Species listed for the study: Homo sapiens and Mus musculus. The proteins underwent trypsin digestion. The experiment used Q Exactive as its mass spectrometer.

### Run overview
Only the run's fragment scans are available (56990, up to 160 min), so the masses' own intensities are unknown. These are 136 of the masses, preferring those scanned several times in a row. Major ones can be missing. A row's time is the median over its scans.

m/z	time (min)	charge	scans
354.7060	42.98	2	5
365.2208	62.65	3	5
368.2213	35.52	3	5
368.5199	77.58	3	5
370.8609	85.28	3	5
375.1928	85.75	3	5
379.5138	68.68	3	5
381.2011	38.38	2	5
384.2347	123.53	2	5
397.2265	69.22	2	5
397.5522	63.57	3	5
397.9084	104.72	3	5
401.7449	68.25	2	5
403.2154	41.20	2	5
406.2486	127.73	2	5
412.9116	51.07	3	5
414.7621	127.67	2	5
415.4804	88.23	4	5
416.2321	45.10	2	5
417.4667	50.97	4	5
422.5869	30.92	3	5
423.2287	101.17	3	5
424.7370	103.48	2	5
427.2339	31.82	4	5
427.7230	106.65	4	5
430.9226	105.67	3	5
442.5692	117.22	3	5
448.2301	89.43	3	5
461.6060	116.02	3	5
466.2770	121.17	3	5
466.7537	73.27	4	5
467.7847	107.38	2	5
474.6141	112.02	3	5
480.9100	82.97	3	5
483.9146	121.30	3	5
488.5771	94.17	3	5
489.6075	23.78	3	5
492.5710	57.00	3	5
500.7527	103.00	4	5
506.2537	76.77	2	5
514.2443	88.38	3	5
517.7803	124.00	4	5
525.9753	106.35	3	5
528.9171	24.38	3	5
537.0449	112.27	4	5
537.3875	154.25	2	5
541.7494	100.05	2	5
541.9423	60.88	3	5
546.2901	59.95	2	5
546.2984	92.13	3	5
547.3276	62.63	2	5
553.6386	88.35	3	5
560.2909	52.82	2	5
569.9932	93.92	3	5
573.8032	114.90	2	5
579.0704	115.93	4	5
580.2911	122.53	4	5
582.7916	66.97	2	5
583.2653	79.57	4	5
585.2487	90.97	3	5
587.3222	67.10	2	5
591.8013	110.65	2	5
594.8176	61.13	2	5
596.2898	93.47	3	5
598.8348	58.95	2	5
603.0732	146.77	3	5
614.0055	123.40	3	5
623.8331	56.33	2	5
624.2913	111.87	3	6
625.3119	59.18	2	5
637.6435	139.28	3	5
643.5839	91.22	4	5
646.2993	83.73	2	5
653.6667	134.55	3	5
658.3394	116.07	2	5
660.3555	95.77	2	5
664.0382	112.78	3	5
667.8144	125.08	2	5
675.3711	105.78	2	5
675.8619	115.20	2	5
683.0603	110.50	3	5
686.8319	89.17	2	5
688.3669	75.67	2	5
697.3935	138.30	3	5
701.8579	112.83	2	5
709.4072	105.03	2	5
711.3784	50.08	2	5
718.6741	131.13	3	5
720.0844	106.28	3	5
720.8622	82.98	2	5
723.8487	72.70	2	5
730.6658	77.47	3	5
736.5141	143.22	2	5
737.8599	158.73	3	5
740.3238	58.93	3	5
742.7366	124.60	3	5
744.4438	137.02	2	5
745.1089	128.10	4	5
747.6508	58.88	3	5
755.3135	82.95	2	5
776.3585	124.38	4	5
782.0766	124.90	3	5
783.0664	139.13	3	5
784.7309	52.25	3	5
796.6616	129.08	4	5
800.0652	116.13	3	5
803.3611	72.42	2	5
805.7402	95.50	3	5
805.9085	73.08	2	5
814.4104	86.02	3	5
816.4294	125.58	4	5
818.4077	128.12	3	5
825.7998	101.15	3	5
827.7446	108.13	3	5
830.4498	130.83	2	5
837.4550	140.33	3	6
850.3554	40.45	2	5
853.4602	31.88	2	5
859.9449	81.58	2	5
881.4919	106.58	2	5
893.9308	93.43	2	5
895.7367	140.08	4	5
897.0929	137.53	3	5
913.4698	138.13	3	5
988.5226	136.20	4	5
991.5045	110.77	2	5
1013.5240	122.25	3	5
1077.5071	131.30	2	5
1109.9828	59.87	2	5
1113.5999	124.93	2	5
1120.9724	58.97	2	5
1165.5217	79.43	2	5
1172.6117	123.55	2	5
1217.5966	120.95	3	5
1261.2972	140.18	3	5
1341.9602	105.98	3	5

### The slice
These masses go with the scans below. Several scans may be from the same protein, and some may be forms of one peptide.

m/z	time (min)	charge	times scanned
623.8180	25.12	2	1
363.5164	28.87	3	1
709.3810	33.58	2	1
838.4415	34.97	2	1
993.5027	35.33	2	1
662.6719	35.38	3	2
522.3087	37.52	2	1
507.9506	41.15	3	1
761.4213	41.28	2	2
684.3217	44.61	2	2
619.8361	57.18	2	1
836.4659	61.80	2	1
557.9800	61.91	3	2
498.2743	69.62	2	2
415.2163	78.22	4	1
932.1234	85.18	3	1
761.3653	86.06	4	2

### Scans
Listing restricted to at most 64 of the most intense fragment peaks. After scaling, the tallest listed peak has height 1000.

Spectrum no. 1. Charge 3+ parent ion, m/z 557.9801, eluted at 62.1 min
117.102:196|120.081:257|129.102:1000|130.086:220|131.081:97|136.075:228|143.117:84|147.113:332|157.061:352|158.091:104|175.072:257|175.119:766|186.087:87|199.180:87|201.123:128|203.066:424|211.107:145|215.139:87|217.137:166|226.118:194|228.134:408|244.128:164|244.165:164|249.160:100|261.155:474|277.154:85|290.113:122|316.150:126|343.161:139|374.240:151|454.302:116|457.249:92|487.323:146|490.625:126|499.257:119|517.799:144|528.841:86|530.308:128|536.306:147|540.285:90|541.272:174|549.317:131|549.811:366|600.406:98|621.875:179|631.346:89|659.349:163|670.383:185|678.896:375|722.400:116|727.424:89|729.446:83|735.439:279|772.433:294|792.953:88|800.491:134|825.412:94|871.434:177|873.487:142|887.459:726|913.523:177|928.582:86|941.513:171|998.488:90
Call: SDLNADKKAEILINK (99%)
Matched peaks: y1-18 at 129.102 | y2 at 261.155 | b2 at 203.066 | y12^2 at 678.896 | y1 at 147.113 | y13^2 at 735.439 | a2 at 175.072 | y1-17 at 130.086 | y12-17^2 at 670.383 | y11^2 at 621.875 | y4^2 at 244.165 | y2-17 at 244.128 | y3 at 374.240 | y4 at 487.323 | int(DLN) at 343.161 | y7 at 800.491 | y13^3 at 490.625 | b3 at 316.150 | int(ILIN) at 454.302 | y5 at 600.406 | y2^2 at 131.081 | y14^2 at 792.953 | y9^2 at 528.841 | y8 at 928.582 | y6 at 729.446

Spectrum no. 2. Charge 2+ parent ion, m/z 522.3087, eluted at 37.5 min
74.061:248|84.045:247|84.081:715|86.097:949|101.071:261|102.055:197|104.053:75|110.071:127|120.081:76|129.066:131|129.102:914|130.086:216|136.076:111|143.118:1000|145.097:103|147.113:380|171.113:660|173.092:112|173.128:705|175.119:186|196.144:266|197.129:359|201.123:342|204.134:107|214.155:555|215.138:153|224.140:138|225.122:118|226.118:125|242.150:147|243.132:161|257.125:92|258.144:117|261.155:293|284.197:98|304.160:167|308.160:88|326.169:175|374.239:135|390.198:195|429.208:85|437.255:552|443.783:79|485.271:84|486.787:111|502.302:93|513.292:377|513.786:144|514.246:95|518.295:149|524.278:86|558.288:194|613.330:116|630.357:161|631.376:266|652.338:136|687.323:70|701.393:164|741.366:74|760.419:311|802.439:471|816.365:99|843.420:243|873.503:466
Call: AVLEIKNEK (99%)
Matched peaks: a2 at 143.118 | Imm-L/I at 86.097 | y1-18 at 129.102 | Imm-K-17 at 84.081 | b2 at 171.113 | y7^2 at 437.255 | y7 at 873.503 | y1 at 147.113 | y6 at 760.419 | y5 at 631.376 | Imm-E-18 at 84.045 | y1-17 at 130.086 | Imm-E at 102.055 | y3 at 390.198 | y4 at 518.295 | y2-18 at 258.144 | y8^2 at 486.787 | b3 at 284.197 | int(EIKN) at 485.271
Likely co-fragmented peptide: QITAQQINK (2+), giving b2 at 242.150 | y2 at 261.155 | y3 at 374.239 | y4 at 502.302 | y5 at 630.357 | y6 at 701.393 | y7 at 802.439

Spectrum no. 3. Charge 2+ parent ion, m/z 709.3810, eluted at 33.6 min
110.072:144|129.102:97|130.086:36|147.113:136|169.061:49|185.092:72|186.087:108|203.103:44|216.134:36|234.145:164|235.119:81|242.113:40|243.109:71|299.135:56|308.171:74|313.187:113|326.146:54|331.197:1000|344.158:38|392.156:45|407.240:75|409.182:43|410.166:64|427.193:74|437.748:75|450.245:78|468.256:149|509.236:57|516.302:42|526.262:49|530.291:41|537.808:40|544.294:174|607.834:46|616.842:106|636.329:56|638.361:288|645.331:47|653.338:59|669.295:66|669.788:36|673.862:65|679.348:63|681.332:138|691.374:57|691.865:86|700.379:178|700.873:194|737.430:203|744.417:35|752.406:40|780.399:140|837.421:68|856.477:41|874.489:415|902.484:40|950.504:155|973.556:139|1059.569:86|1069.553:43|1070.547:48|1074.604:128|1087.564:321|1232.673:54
Call: ANGTTVHVGIHPSK (99%)
Matched peaks: y3 at 331.197 | y8 at 874.489 | b11 at 1087.564 | y6 at 638.361 | y7 at 737.430 | precursor-17^2 at 700.873 | precursor-18^2 at 700.379 | y2 at 234.145 | b10 at 950.504 | y4 at 468.256 | Imm-H at 110.072 | b8 at 780.399 | y9 at 973.556 | b7 at 681.332 | y1 at 147.113 | y10 at 1074.604 | y3-18 at 313.187 | b2 at 186.087 | y12^2 at 616.842 | y1-18 at 129.102 | a11 at 1059.569 | int(HP) at 235.119 | y4-18 at 450.245 | y8^2 at 437.748 | int(HVGI) at 407.240 | int(GIH) at 308.171 | b5-18 at 427.193 | int(PS) at 185.092 | b3 at 243.109 | b9 at 837.421 | y13^2 at 673.862 | a7 at 653.338 | b13^2 at 636.329 | y12 at 1232.673 | b4-18 at 326.146 | b2-17 at 169.061 | b6-18 at 526.262 | b11-18 iso1 at 1070.547 | y12-18^2 at 607.834 | int(TT) at 203.103 | b11-18 at 1069.553 | y8-18 at 856.477 | y10^2 at 537.808 | a8 at 752.406 | b4 at 344.158 | y1-17 at 130.086 | y2-18 at 216.134

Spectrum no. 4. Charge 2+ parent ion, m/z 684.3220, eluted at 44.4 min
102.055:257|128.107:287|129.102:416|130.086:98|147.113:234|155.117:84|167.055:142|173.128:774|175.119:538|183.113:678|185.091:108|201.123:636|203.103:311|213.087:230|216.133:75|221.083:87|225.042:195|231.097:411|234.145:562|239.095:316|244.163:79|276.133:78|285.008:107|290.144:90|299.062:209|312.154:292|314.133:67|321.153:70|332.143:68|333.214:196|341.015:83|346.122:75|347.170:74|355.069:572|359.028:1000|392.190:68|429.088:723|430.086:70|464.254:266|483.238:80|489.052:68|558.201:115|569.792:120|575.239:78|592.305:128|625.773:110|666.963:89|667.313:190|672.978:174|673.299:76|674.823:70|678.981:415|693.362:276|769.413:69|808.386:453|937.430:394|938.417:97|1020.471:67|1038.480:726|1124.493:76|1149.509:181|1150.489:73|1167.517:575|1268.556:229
Call: VTETEDTQMVSK (99%)
Matched peaks: a2 at 173.128 | y9 at 1038.480 | b2-18 at 183.113 | b2 at 201.123 | y10 at 1167.517 | y2 at 234.145 | y7 at 808.386 | y1-18 at 129.102 | int(TE) at 231.097 | y8 at 937.430 | int(TE-28) at 203.103 | b3-18 at 312.154 | y6 at 693.362 | y4 at 464.254 | Imm-E at 102.055 | y1 at 147.113 | int(TE-18) at 213.087 | y11 at 1268.556 | y3 at 333.214 | y10-18 at 1149.509 | y1-17 at 130.086 | y2-18 at 216.133 | int(TED) at 346.122 | y10-17 at 1150.489 | int(TET) at 332.143 | int(TET-18) at 314.133 | y9-18 at 1020.471

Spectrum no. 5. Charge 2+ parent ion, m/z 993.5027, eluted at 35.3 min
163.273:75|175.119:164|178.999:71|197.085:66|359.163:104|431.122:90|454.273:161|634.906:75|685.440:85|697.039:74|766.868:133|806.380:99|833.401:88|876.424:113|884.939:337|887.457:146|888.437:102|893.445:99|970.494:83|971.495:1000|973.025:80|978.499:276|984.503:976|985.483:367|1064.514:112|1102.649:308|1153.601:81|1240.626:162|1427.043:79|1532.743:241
Call: VTPRPQQTSASSPSSVNSR (90%)
Matched peaks: precursor-18^2 at 984.503 | y17-17^2 at 884.939 | b9-17 at 978.499 | y15 at 1532.743 | y1 at 175.119 | b12 at 1240.626 | b4 at 454.273 | y15^2 at 766.868 | y3-17 at 359.163 | y17^2 at 893.445 | y8 at 833.401 | b11 at 1153.601

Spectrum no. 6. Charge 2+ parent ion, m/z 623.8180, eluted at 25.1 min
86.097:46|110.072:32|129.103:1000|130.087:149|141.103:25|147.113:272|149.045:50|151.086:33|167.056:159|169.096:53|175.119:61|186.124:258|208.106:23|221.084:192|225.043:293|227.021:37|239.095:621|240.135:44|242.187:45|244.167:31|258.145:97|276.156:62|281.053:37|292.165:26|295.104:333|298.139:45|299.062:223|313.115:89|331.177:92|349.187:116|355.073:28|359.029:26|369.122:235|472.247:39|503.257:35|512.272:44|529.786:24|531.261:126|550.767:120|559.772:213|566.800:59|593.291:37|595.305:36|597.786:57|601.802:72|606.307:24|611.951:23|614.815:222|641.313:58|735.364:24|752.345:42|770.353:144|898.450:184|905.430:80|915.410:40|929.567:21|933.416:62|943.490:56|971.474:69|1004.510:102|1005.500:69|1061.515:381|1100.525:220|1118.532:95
Call: GKYKEETIEK with a sodium ion in place of a proton (+21.982 Da); the site is not settled (90%)
Matched peaks: y1-18 at 129.103 | y8 at 1061.515 | y1 at 147.113 | b2 at 186.124 | precursor-18^2 at 614.815 | b9 at 1100.525 | y7 at 898.450 | y1-17 at 130.087 | y6 at 770.353 | y8^2 at 531.261 | b9^2 at 550.767 | b3 at 349.187 | b3-18 at 331.177 | y5 at 641.313 | b2-17 at 169.096 | Imm-L/I at 86.097 | y2 at 298.139 | y4 at 512.272 | y6-18 at 752.345 | y9^2 at 595.305 | b6 at 735.364

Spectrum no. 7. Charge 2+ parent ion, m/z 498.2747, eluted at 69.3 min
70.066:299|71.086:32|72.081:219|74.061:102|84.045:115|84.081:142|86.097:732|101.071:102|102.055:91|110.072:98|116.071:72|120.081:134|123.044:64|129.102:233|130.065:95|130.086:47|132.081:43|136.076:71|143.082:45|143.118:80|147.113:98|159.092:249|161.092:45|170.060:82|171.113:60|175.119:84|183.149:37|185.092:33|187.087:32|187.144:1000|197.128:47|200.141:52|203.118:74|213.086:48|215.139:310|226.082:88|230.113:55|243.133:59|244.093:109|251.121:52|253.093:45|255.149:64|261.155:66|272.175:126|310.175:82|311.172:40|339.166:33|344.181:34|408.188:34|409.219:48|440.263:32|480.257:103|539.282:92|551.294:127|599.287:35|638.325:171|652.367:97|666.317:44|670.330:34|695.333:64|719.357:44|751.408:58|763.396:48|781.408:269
Call: TLELTQYK (99%)
Matched peaks: a2 at 187.144 | Imm-L/I at 86.097 | b2 at 215.139 | y6 at 781.408 | y1-18 at 129.102 | Imm-K-17 at 84.081 | Imm-E-18 at 84.045 | a1 at 74.061 | Imm-Q at 101.071 | y1 at 147.113 | y5 at 652.367 | y4 at 539.282 | Imm-E at 102.055 | y2 at 310.175 | Imm-Y at 136.076 | int(LE) at 243.133 | int(TQ) at 230.113 | y6-18 at 763.396 | b2-18 at 197.128 | y1-17 at 130.086 | b3 at 344.181
Likely co-fragmented peptide: ENLSAAFSR (2+), giving y1 at 175.119 | b2 at 244.093 | y3 at 409.219 | y4 at 480.257 | y5 at 551.294 | y6 at 638.325 | y7 at 751.408

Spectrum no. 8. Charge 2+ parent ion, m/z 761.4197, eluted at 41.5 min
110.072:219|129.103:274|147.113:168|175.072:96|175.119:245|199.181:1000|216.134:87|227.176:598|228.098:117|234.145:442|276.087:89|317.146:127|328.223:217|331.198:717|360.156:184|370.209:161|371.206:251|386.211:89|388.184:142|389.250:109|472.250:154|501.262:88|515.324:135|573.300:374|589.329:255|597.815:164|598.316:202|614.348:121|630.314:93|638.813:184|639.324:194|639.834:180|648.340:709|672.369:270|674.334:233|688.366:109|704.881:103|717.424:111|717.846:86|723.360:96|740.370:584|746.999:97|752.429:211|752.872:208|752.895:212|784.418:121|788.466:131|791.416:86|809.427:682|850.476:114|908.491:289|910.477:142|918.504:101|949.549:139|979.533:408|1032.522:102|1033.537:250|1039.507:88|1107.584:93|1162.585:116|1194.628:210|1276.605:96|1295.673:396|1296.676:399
Call: LITSQAVHVTTHSK (99%)
Matched peaks: a2 at 199.181 | y12^2 at 648.340 | y7 at 809.427 | b2 at 227.176 | y2 at 234.145 | y9 at 979.533 | y12 iso1 at 1296.676 | y12 at 1295.673 | y5 at 573.300 | y8 at 908.491 | y1-18 at 129.103 | y6 at 672.369 | y3 at 371.206 | Imm-H at 110.072 | b3 at 328.223 | y11 at 1194.628 | y11^2 iso1 at 598.316 | y1 at 147.113 | y11^2 at 597.815 | y4 at 472.250 | int(TSQA) at 388.184 | b9 at 949.549 | int(TSQ) at 317.146 | b6 at 614.348 | b8 at 850.476 | b13^2 at 688.366 | y13^2 at 704.881 | y10 at 1107.584 | y2-18 at 216.134 | y7-18 at 791.416
Likely co-fragmented peptide: SSANEDEAKAETIR (2+), giving b2 at 175.072 | y1 at 175.119 | y3 at 389.250 | y5 at 589.329 | y6 at 717.424 | y7 at 788.466

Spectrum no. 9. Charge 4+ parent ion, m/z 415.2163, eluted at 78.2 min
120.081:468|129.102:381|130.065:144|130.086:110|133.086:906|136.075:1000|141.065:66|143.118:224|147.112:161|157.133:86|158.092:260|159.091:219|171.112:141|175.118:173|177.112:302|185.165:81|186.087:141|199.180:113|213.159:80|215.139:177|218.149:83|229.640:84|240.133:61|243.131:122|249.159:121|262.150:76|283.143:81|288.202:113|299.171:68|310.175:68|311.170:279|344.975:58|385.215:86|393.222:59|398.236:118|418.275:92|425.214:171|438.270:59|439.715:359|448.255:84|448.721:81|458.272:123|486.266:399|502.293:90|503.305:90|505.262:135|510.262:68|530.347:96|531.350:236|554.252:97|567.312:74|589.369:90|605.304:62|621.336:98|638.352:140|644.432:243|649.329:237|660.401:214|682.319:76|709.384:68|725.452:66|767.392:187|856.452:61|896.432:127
Call: LRDTYIEEAEKYK (99%)
Matched peaks: Imm-Y at 136.075 | b4 at 486.266 | y1-18 at 129.102 | y7-18^2 at 439.715 | b5 at 649.329 | y6 at 767.392 | y10^3 at 425.214 | y1 at 147.112 | y5 at 638.352 | y8^2 at 505.262 | y7 at 896.432 | a4 at 458.272 | y1-17 at 130.086 | a5 at 621.336 | b3 at 385.215 | y7^2 at 448.721 | y4 at 567.312 | y2 at 310.175 | y3 at 438.270

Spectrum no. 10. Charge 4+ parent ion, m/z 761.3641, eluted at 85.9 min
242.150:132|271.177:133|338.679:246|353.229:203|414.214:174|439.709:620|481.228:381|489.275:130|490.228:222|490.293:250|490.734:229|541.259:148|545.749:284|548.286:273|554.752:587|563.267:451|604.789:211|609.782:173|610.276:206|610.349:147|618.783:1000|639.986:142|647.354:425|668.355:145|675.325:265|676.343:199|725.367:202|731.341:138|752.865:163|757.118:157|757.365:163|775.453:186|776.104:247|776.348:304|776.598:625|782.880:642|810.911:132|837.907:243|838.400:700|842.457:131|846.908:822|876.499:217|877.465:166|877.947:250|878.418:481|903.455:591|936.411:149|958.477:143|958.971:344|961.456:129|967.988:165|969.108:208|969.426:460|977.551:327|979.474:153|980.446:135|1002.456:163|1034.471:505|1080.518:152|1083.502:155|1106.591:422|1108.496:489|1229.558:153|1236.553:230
Call: RPVHGESDTEQLQDDDIETTKVEMLR picked at isotope +1 (85%); anything else (15%)
Matched peaks: b11^2 at 618.783 | y14^2 at 846.908 | y14-17^2 at 838.400 | y13^2 at 782.880 | b8^2 at 439.709 | y15^2 at 903.455 | b10^2 at 554.752 | b10 at 1108.496 | b8 at 878.418 | y5 at 647.354 | y9 at 1106.591 | b9-18^2 at 481.228 | y16-17^2 at 958.971 | y8 at 977.551 | b10-18^2 at 545.749 | y4 at 548.286 | b12^2 at 675.325 | b4 at 490.293 | b6^2 at 338.679 | y14-18^2 at 837.907 | b11 at 1236.553 | b9^2 iso1 at 490.734 | b9^2 at 490.228 | y7 at 876.499 | b11-17^2 at 610.276 | b3 at 353.229 | y12^2 at 725.367 | b6 at 676.343 | y6 at 775.453 | b11-18^2 at 609.782 | b19^2 at 1083.502 | b9 at 979.474 | y10^2 at 610.349 | y16-18^2 at 958.477 | y2-17 at 271.177 | int(QL) at 242.150 | y8^2 at 489.275 | b9-18 at 961.456

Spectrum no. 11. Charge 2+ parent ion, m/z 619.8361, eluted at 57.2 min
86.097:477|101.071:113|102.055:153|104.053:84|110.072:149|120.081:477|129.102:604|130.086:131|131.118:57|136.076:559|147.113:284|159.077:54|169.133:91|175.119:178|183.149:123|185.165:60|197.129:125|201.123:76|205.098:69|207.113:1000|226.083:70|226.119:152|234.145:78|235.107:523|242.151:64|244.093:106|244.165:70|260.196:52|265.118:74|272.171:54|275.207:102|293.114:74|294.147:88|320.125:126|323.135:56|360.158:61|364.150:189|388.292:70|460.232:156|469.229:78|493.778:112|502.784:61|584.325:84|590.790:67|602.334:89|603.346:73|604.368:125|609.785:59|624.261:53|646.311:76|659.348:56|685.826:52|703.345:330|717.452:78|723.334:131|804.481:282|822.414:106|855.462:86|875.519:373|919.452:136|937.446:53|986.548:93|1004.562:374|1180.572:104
Call: AYEASLSEIKK (99%)
Matched peaks: a2 at 207.113 | y1-18 at 129.102 | Imm-Y at 136.076 | b2 at 235.107 | Imm-L/I at 86.097 | y9 at 1004.562 | y8 at 875.519 | y1 at 147.113 | y7 at 804.481 | b3 at 364.150 | Imm-E at 102.055 | y1-17 at 130.086 | y5 at 604.368 | y9-18^2 at 493.778 | y2 at 275.207 | y9-18 at 986.548 | y6 at 717.452 | int(SL) at 201.123 | int(YE-28) at 265.118 | int(YE) at 293.114 | y3 at 388.292 | y9^2 at 502.784 | int(AS) at 159.077

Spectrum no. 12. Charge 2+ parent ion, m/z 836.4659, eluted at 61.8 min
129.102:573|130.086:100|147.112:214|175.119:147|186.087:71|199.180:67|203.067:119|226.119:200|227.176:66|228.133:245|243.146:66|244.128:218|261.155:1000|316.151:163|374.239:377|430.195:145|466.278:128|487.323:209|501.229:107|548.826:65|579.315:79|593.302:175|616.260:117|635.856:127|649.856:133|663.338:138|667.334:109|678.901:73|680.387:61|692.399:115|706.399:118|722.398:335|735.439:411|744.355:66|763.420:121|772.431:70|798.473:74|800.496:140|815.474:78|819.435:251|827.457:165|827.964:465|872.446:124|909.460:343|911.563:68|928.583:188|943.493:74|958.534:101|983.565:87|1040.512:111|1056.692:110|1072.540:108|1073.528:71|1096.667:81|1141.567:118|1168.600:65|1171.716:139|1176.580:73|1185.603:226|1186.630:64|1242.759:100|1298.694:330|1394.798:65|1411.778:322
The same neutral mass as scan 1, at another charge and at about the same time. The peaks in common include scan 1's y1, y2, y3, y4, y7, y8, y12^2 and y13^2.
Call: SDLNADKKAEILINK (99%)
Matched peaks: y2 at 261.155 | y1-18 at 129.102 | precursor-17^2 at 827.964 | y13^2 at 735.439 | y3 at 374.239 | b12 at 1298.694 | b13 at 1411.778 | int(LN) at 228.133 | b11 at 1185.603 | y2-17 at 244.128 | y1 at 147.112 | y4 at 487.323 | y8 at 928.583 | b11^2 at 593.302 | precursor-18^2 at 827.457 | b3 at 316.151 | b4 at 430.195 | y7 at 800.496 | y10 at 1171.716 | b12^2 at 649.856 | b8 at 872.446 | b14^2 at 763.420 | b2 at 203.067 | b13^2 at 706.399 | b6 at 616.260 | y9 at 1056.692 | b10 at 1072.540 | b5 at 501.229 | y11 at 1242.759 | y1-17 at 130.086 | b9 at 943.493 | y12^2 at 678.901 | int(NA) at 186.087 | y8-17 at 911.563 | int(IL-28) at 199.180 | b7 at 744.355 | y2-18 at 243.146 | int(IL) at 227.176 | b11-17 at 1168.600

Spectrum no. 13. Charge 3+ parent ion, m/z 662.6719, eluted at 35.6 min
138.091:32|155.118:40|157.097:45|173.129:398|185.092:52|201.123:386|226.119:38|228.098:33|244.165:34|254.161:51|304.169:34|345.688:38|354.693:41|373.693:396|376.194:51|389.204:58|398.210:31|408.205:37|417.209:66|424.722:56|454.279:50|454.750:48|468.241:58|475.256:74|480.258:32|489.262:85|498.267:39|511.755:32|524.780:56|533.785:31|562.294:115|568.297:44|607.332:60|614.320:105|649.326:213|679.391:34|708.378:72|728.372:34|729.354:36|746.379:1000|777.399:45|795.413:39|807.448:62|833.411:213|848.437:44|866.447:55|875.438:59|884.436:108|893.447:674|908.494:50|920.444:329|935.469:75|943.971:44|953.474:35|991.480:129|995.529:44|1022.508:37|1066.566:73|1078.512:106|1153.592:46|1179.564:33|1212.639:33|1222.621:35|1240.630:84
Same neutral mass as scan 5, at another charge and at about the same time. The peaks in common include that scan's b4, b11, b12, y8 and y17^2.
Call: VTPRPQQTSASSPSSVNSR (99%)
Matched peaks: y7 at 746.379 | y17^2 at 893.447 | a2 at 173.129 | y7^2 at 373.693 | b2 at 201.123 | y9 at 920.444 | y6 at 649.326 | y8 at 833.411 | y10 at 991.480 | y5 at 562.294 | y17-18^2 at 884.436 | y11 at 1078.512 | b9-18^2 at 489.262 | b12 at 1240.630 | b10 at 1066.566 | int(PRPQQT) at 708.378 | y8^2 at 417.209 | b7 at 807.448 | int(PRPQQ) at 607.332 | b10-18^2 at 524.780 | int(SP) at 185.092 | y3 at 376.194 | int(PR) at 254.161 | b4 at 454.279 | b8 at 908.494 | b8^2 at 454.750 | b11 at 1153.592 | int(SP-28) at 157.097 | y18^2 at 943.971 | b11-18^2 at 568.297 | b9 at 995.529 | b9^2 at 498.267 | int(PQ) at 226.119 | y8-18^2 at 408.205 | y7-17 at 729.354 | b12-18 at 1222.621 | y7-18 at 728.372 | b6 at 679.391 | y12 at 1179.564 | a12 at 1212.639 | b10^2 at 533.785

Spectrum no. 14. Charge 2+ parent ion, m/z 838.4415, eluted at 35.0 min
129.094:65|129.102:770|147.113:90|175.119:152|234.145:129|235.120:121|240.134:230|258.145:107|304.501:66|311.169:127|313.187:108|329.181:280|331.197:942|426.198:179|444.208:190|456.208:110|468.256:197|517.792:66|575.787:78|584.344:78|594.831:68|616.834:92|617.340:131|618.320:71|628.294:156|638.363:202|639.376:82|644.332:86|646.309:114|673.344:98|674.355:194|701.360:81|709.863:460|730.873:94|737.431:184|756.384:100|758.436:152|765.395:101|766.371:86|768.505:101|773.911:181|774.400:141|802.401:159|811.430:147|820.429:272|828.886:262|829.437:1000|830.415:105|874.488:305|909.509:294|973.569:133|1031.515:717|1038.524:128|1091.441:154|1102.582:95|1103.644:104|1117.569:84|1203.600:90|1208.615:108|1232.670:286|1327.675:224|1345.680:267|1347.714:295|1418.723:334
Against scan 3, this peptide measures about 258.12 Da heavier. The peaks in common include that scan's y3, y4, y6, y7, y8, y9, y12 and y12^2. Shifted by that mass, divided by the ion's charge: that scan's b2 to 444.208 (b4 here), b8 to 1038.524 (b10 here), b10 to 1208.615 (b12 here), b11 to 1345.680 (b13 here), b13^2 to 765.395 (b15^2 here).
Call: EKAN(+0.98)GTTVHVGIHPSK (99%)
Matched peaks: precursor-18^2 at 829.437 | y3 at 331.197 | y1-18 at 129.102 | y14^2 at 709.863 | y14 at 1418.723 | y8 at 874.488 | y13 at 1347.714 | y12 at 1232.670 | b3 at 329.181 | b13 at 1345.680 | b2-18 at 240.134 | b13-18 at 1327.675 | y6 at 638.363 | y4 at 468.256 | y13^2 at 674.355 | b4 at 444.208 | y7 at 737.431 | y15^2 at 773.911 | b4-18 at 426.198 | b8 at 802.401 | a8 at 774.400 | y9 at 973.569 | y12^2 iso1 at 617.340 | y2 at 234.145 | b10 at 1038.524 | b3-18 at 311.169 | int(HP) at 235.120 | b12 at 1208.615 | y3-18 at 313.187 | b2 at 258.145 | b15^2 at 765.395 | b15-18^2 at 756.384 | b13^2 at 673.344 | y12^2 at 616.834 | y1 at 147.113 | y14-17^2 at 701.360

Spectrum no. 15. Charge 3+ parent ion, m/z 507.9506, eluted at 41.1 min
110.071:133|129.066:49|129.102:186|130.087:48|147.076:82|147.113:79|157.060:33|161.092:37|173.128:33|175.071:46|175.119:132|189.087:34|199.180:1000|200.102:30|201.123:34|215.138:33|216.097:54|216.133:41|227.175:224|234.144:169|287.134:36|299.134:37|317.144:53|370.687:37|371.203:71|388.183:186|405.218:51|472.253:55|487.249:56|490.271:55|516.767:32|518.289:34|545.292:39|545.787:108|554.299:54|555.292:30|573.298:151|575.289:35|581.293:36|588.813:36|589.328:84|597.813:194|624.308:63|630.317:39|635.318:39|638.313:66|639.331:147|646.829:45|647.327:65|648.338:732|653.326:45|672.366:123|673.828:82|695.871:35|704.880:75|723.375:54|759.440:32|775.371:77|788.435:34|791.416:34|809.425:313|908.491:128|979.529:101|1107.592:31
The same neutral mass as scan 8, in a different charge state and at about the same time. The peaks in common include that scan's y6, y7, y8, y9, y10, y11^2, y12^2 and y13^2.
Call: LITSQAVHVTTHSK (99%)
Matched peaks: a2 at 199.180 | y12^2 at 648.338 | y7 at 809.425 | b2 at 227.175 | y11^2 at 597.813 | int(TSQA) at 388.183 | y1-18 at 129.102 | y2 at 234.144 | y5 at 573.298 | y12-18^2 at 639.331 | Imm-H at 110.071 | y8 at 908.491 | y6 at 672.366 | y10-17^2 at 545.787 | y9 at 979.529 | y1 at 147.113 | y13^2 at 704.880 | y3 at 371.203 | y4 at 472.253 | y9^2 at 490.271 | y10^2 at 554.299 | int(SQ) at 216.097 | int(TSQ) at 317.144 | y7^2 at 405.218 | y1-17 at 130.087 | y2-18 at 216.133 | y10-18^2 at 545.292 | int(TS-28) at 161.092 | int(TSQ-18) at 299.134 | y11-18^2 at 588.813 | int(SQA) at 287.134 | y13-18^2 at 695.871 | y7-18 at 791.416 | int(VT) at 201.123 | int(TS) at 189.087 | int(VT-28) at 173.128 | int(IT) at 215.138 | y10 at 1107.592 | y5-18 at 555.292 | int(QA) at 200.102

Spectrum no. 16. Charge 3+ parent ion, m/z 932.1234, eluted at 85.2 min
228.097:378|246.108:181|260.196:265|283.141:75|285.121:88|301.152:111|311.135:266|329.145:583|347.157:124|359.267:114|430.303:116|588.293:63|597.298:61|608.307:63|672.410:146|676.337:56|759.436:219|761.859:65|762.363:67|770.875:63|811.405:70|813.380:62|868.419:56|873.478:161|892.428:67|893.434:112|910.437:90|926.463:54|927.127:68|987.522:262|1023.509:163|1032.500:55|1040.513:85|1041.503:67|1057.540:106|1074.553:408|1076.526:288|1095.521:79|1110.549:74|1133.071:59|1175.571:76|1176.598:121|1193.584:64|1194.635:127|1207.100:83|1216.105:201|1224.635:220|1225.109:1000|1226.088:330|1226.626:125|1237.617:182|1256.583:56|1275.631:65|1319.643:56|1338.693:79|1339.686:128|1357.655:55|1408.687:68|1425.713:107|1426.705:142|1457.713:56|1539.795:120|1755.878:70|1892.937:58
Call: TGSTPSIASTHSELSTYSNNSGNAAVIK (99%)
Matched peaks: b4-18 at 329.145 | y11 at 1074.553 | b3-18 at 228.097 | y2 at 260.196 | y10 at 987.522 | y8 at 759.436 | y24-17^2 at 1216.105 | y12 at 1237.617 | b3 at 246.108 | y9 at 873.478 | y7 at 672.410 | y14 iso1 at 1426.705 | b4 at 347.157 | y4 at 430.303 | y3 at 359.267 | y14 at 1425.713 | y11-17 at 1057.540 | b11 at 1040.513 | y14-17 at 1408.687 | b13 at 1256.583 | b14-18^2 at 676.337

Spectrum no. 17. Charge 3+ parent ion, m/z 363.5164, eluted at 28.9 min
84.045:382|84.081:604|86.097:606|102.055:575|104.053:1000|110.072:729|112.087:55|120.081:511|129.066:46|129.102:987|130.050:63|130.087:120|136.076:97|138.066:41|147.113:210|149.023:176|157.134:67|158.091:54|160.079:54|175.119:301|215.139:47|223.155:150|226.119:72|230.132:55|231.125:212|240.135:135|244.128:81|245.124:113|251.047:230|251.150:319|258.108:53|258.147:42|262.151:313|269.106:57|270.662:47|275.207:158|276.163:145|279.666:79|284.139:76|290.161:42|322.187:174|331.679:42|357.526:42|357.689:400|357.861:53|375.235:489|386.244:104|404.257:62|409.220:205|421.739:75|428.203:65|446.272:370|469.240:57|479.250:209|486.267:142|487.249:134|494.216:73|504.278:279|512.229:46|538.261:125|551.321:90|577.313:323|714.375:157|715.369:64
Call: MDKHMAISR (99%)
Matched peaks: Imm-M at 104.053 | Imm-H at 110.072 | Imm-L/I at 86.097 | Imm-K-17 at 84.081 | y3 at 375.235 | y6^2 at 357.689 | y4 at 446.272 | y5 at 577.313 | y2 at 262.151 | y1 at 175.119 | y8^2 at 479.250 | y6 at 714.375 | y2-17 at 245.124 | int(DK) at 244.128 | y7^2 at 421.739 | b4-18 at 494.216 | int(HM) at 269.106 | Imm-R-17 at 112.087 | y1-17 at 158.091 | b4 at 512.229

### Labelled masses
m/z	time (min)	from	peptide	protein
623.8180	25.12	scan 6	GKYKEETIEK with a sodium ion in place of a proton (+21.982 Da) (unlocalised)	RPL26
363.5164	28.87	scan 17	MDKHMAISR	MTUS1
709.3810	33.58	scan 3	ANGTTVHVGIHPSK	RPL26 (or a close relative)
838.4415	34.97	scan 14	EKAN(+0.98)GTTVHVGIHPSK	RPL26 (or a close relative)
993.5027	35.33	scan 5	VTPRPQQTSASSPSSVNSR	MTUS1
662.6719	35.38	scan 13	VTPRPQQTSASSPSSVNSR	MTUS1
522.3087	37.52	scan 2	AVLEIKNEK	MTUS1
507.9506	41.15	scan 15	LITSQAVHVTTHSK	MTUS1
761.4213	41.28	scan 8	LITSQAVHVTTHSK	MTUS1
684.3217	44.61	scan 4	VTETEDTQMVSK	MTUS1
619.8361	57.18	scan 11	AYEASLSEIKK	MTUS1
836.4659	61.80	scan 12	SDLNADKKAEILINK	MTUS1
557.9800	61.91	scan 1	SDLNADKKAEILINK	MTUS1
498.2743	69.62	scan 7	TLELTQYK	MTUS1
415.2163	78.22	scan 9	LRDTYIEEAEKYK	MTUS1
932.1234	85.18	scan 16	TGSTPSIASTHSELSTYSNNSGNAAVIK	MTUS1
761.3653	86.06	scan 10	RPVHGESDTEQLQDDDIETTKVEMLR picked at isotope +1	NUP85

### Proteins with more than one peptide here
- Scans 1, 2, 4, 5, 7, 8, 9, 11, 12, 13, 15, 16 and 17: 10 peptides of Microtubule-associated tumor suppressor 1 (MTUS1, Q9ULD2). These scans cover residues 371-382, 530-548, 559-573, 582-595, 797-824, 902-909, 1018-1030, 1065-1075, 1145-1153 and 1192-1200 of its 1270 residues.
- Scans 3, 6 and 14: 3 peptides of Large ribosomal subunit protein uL24 (RPL26, P61254). These scans cover residues 88-103 and 133-142 of its 145 residues. 2 of the peptides could also come from a close relative.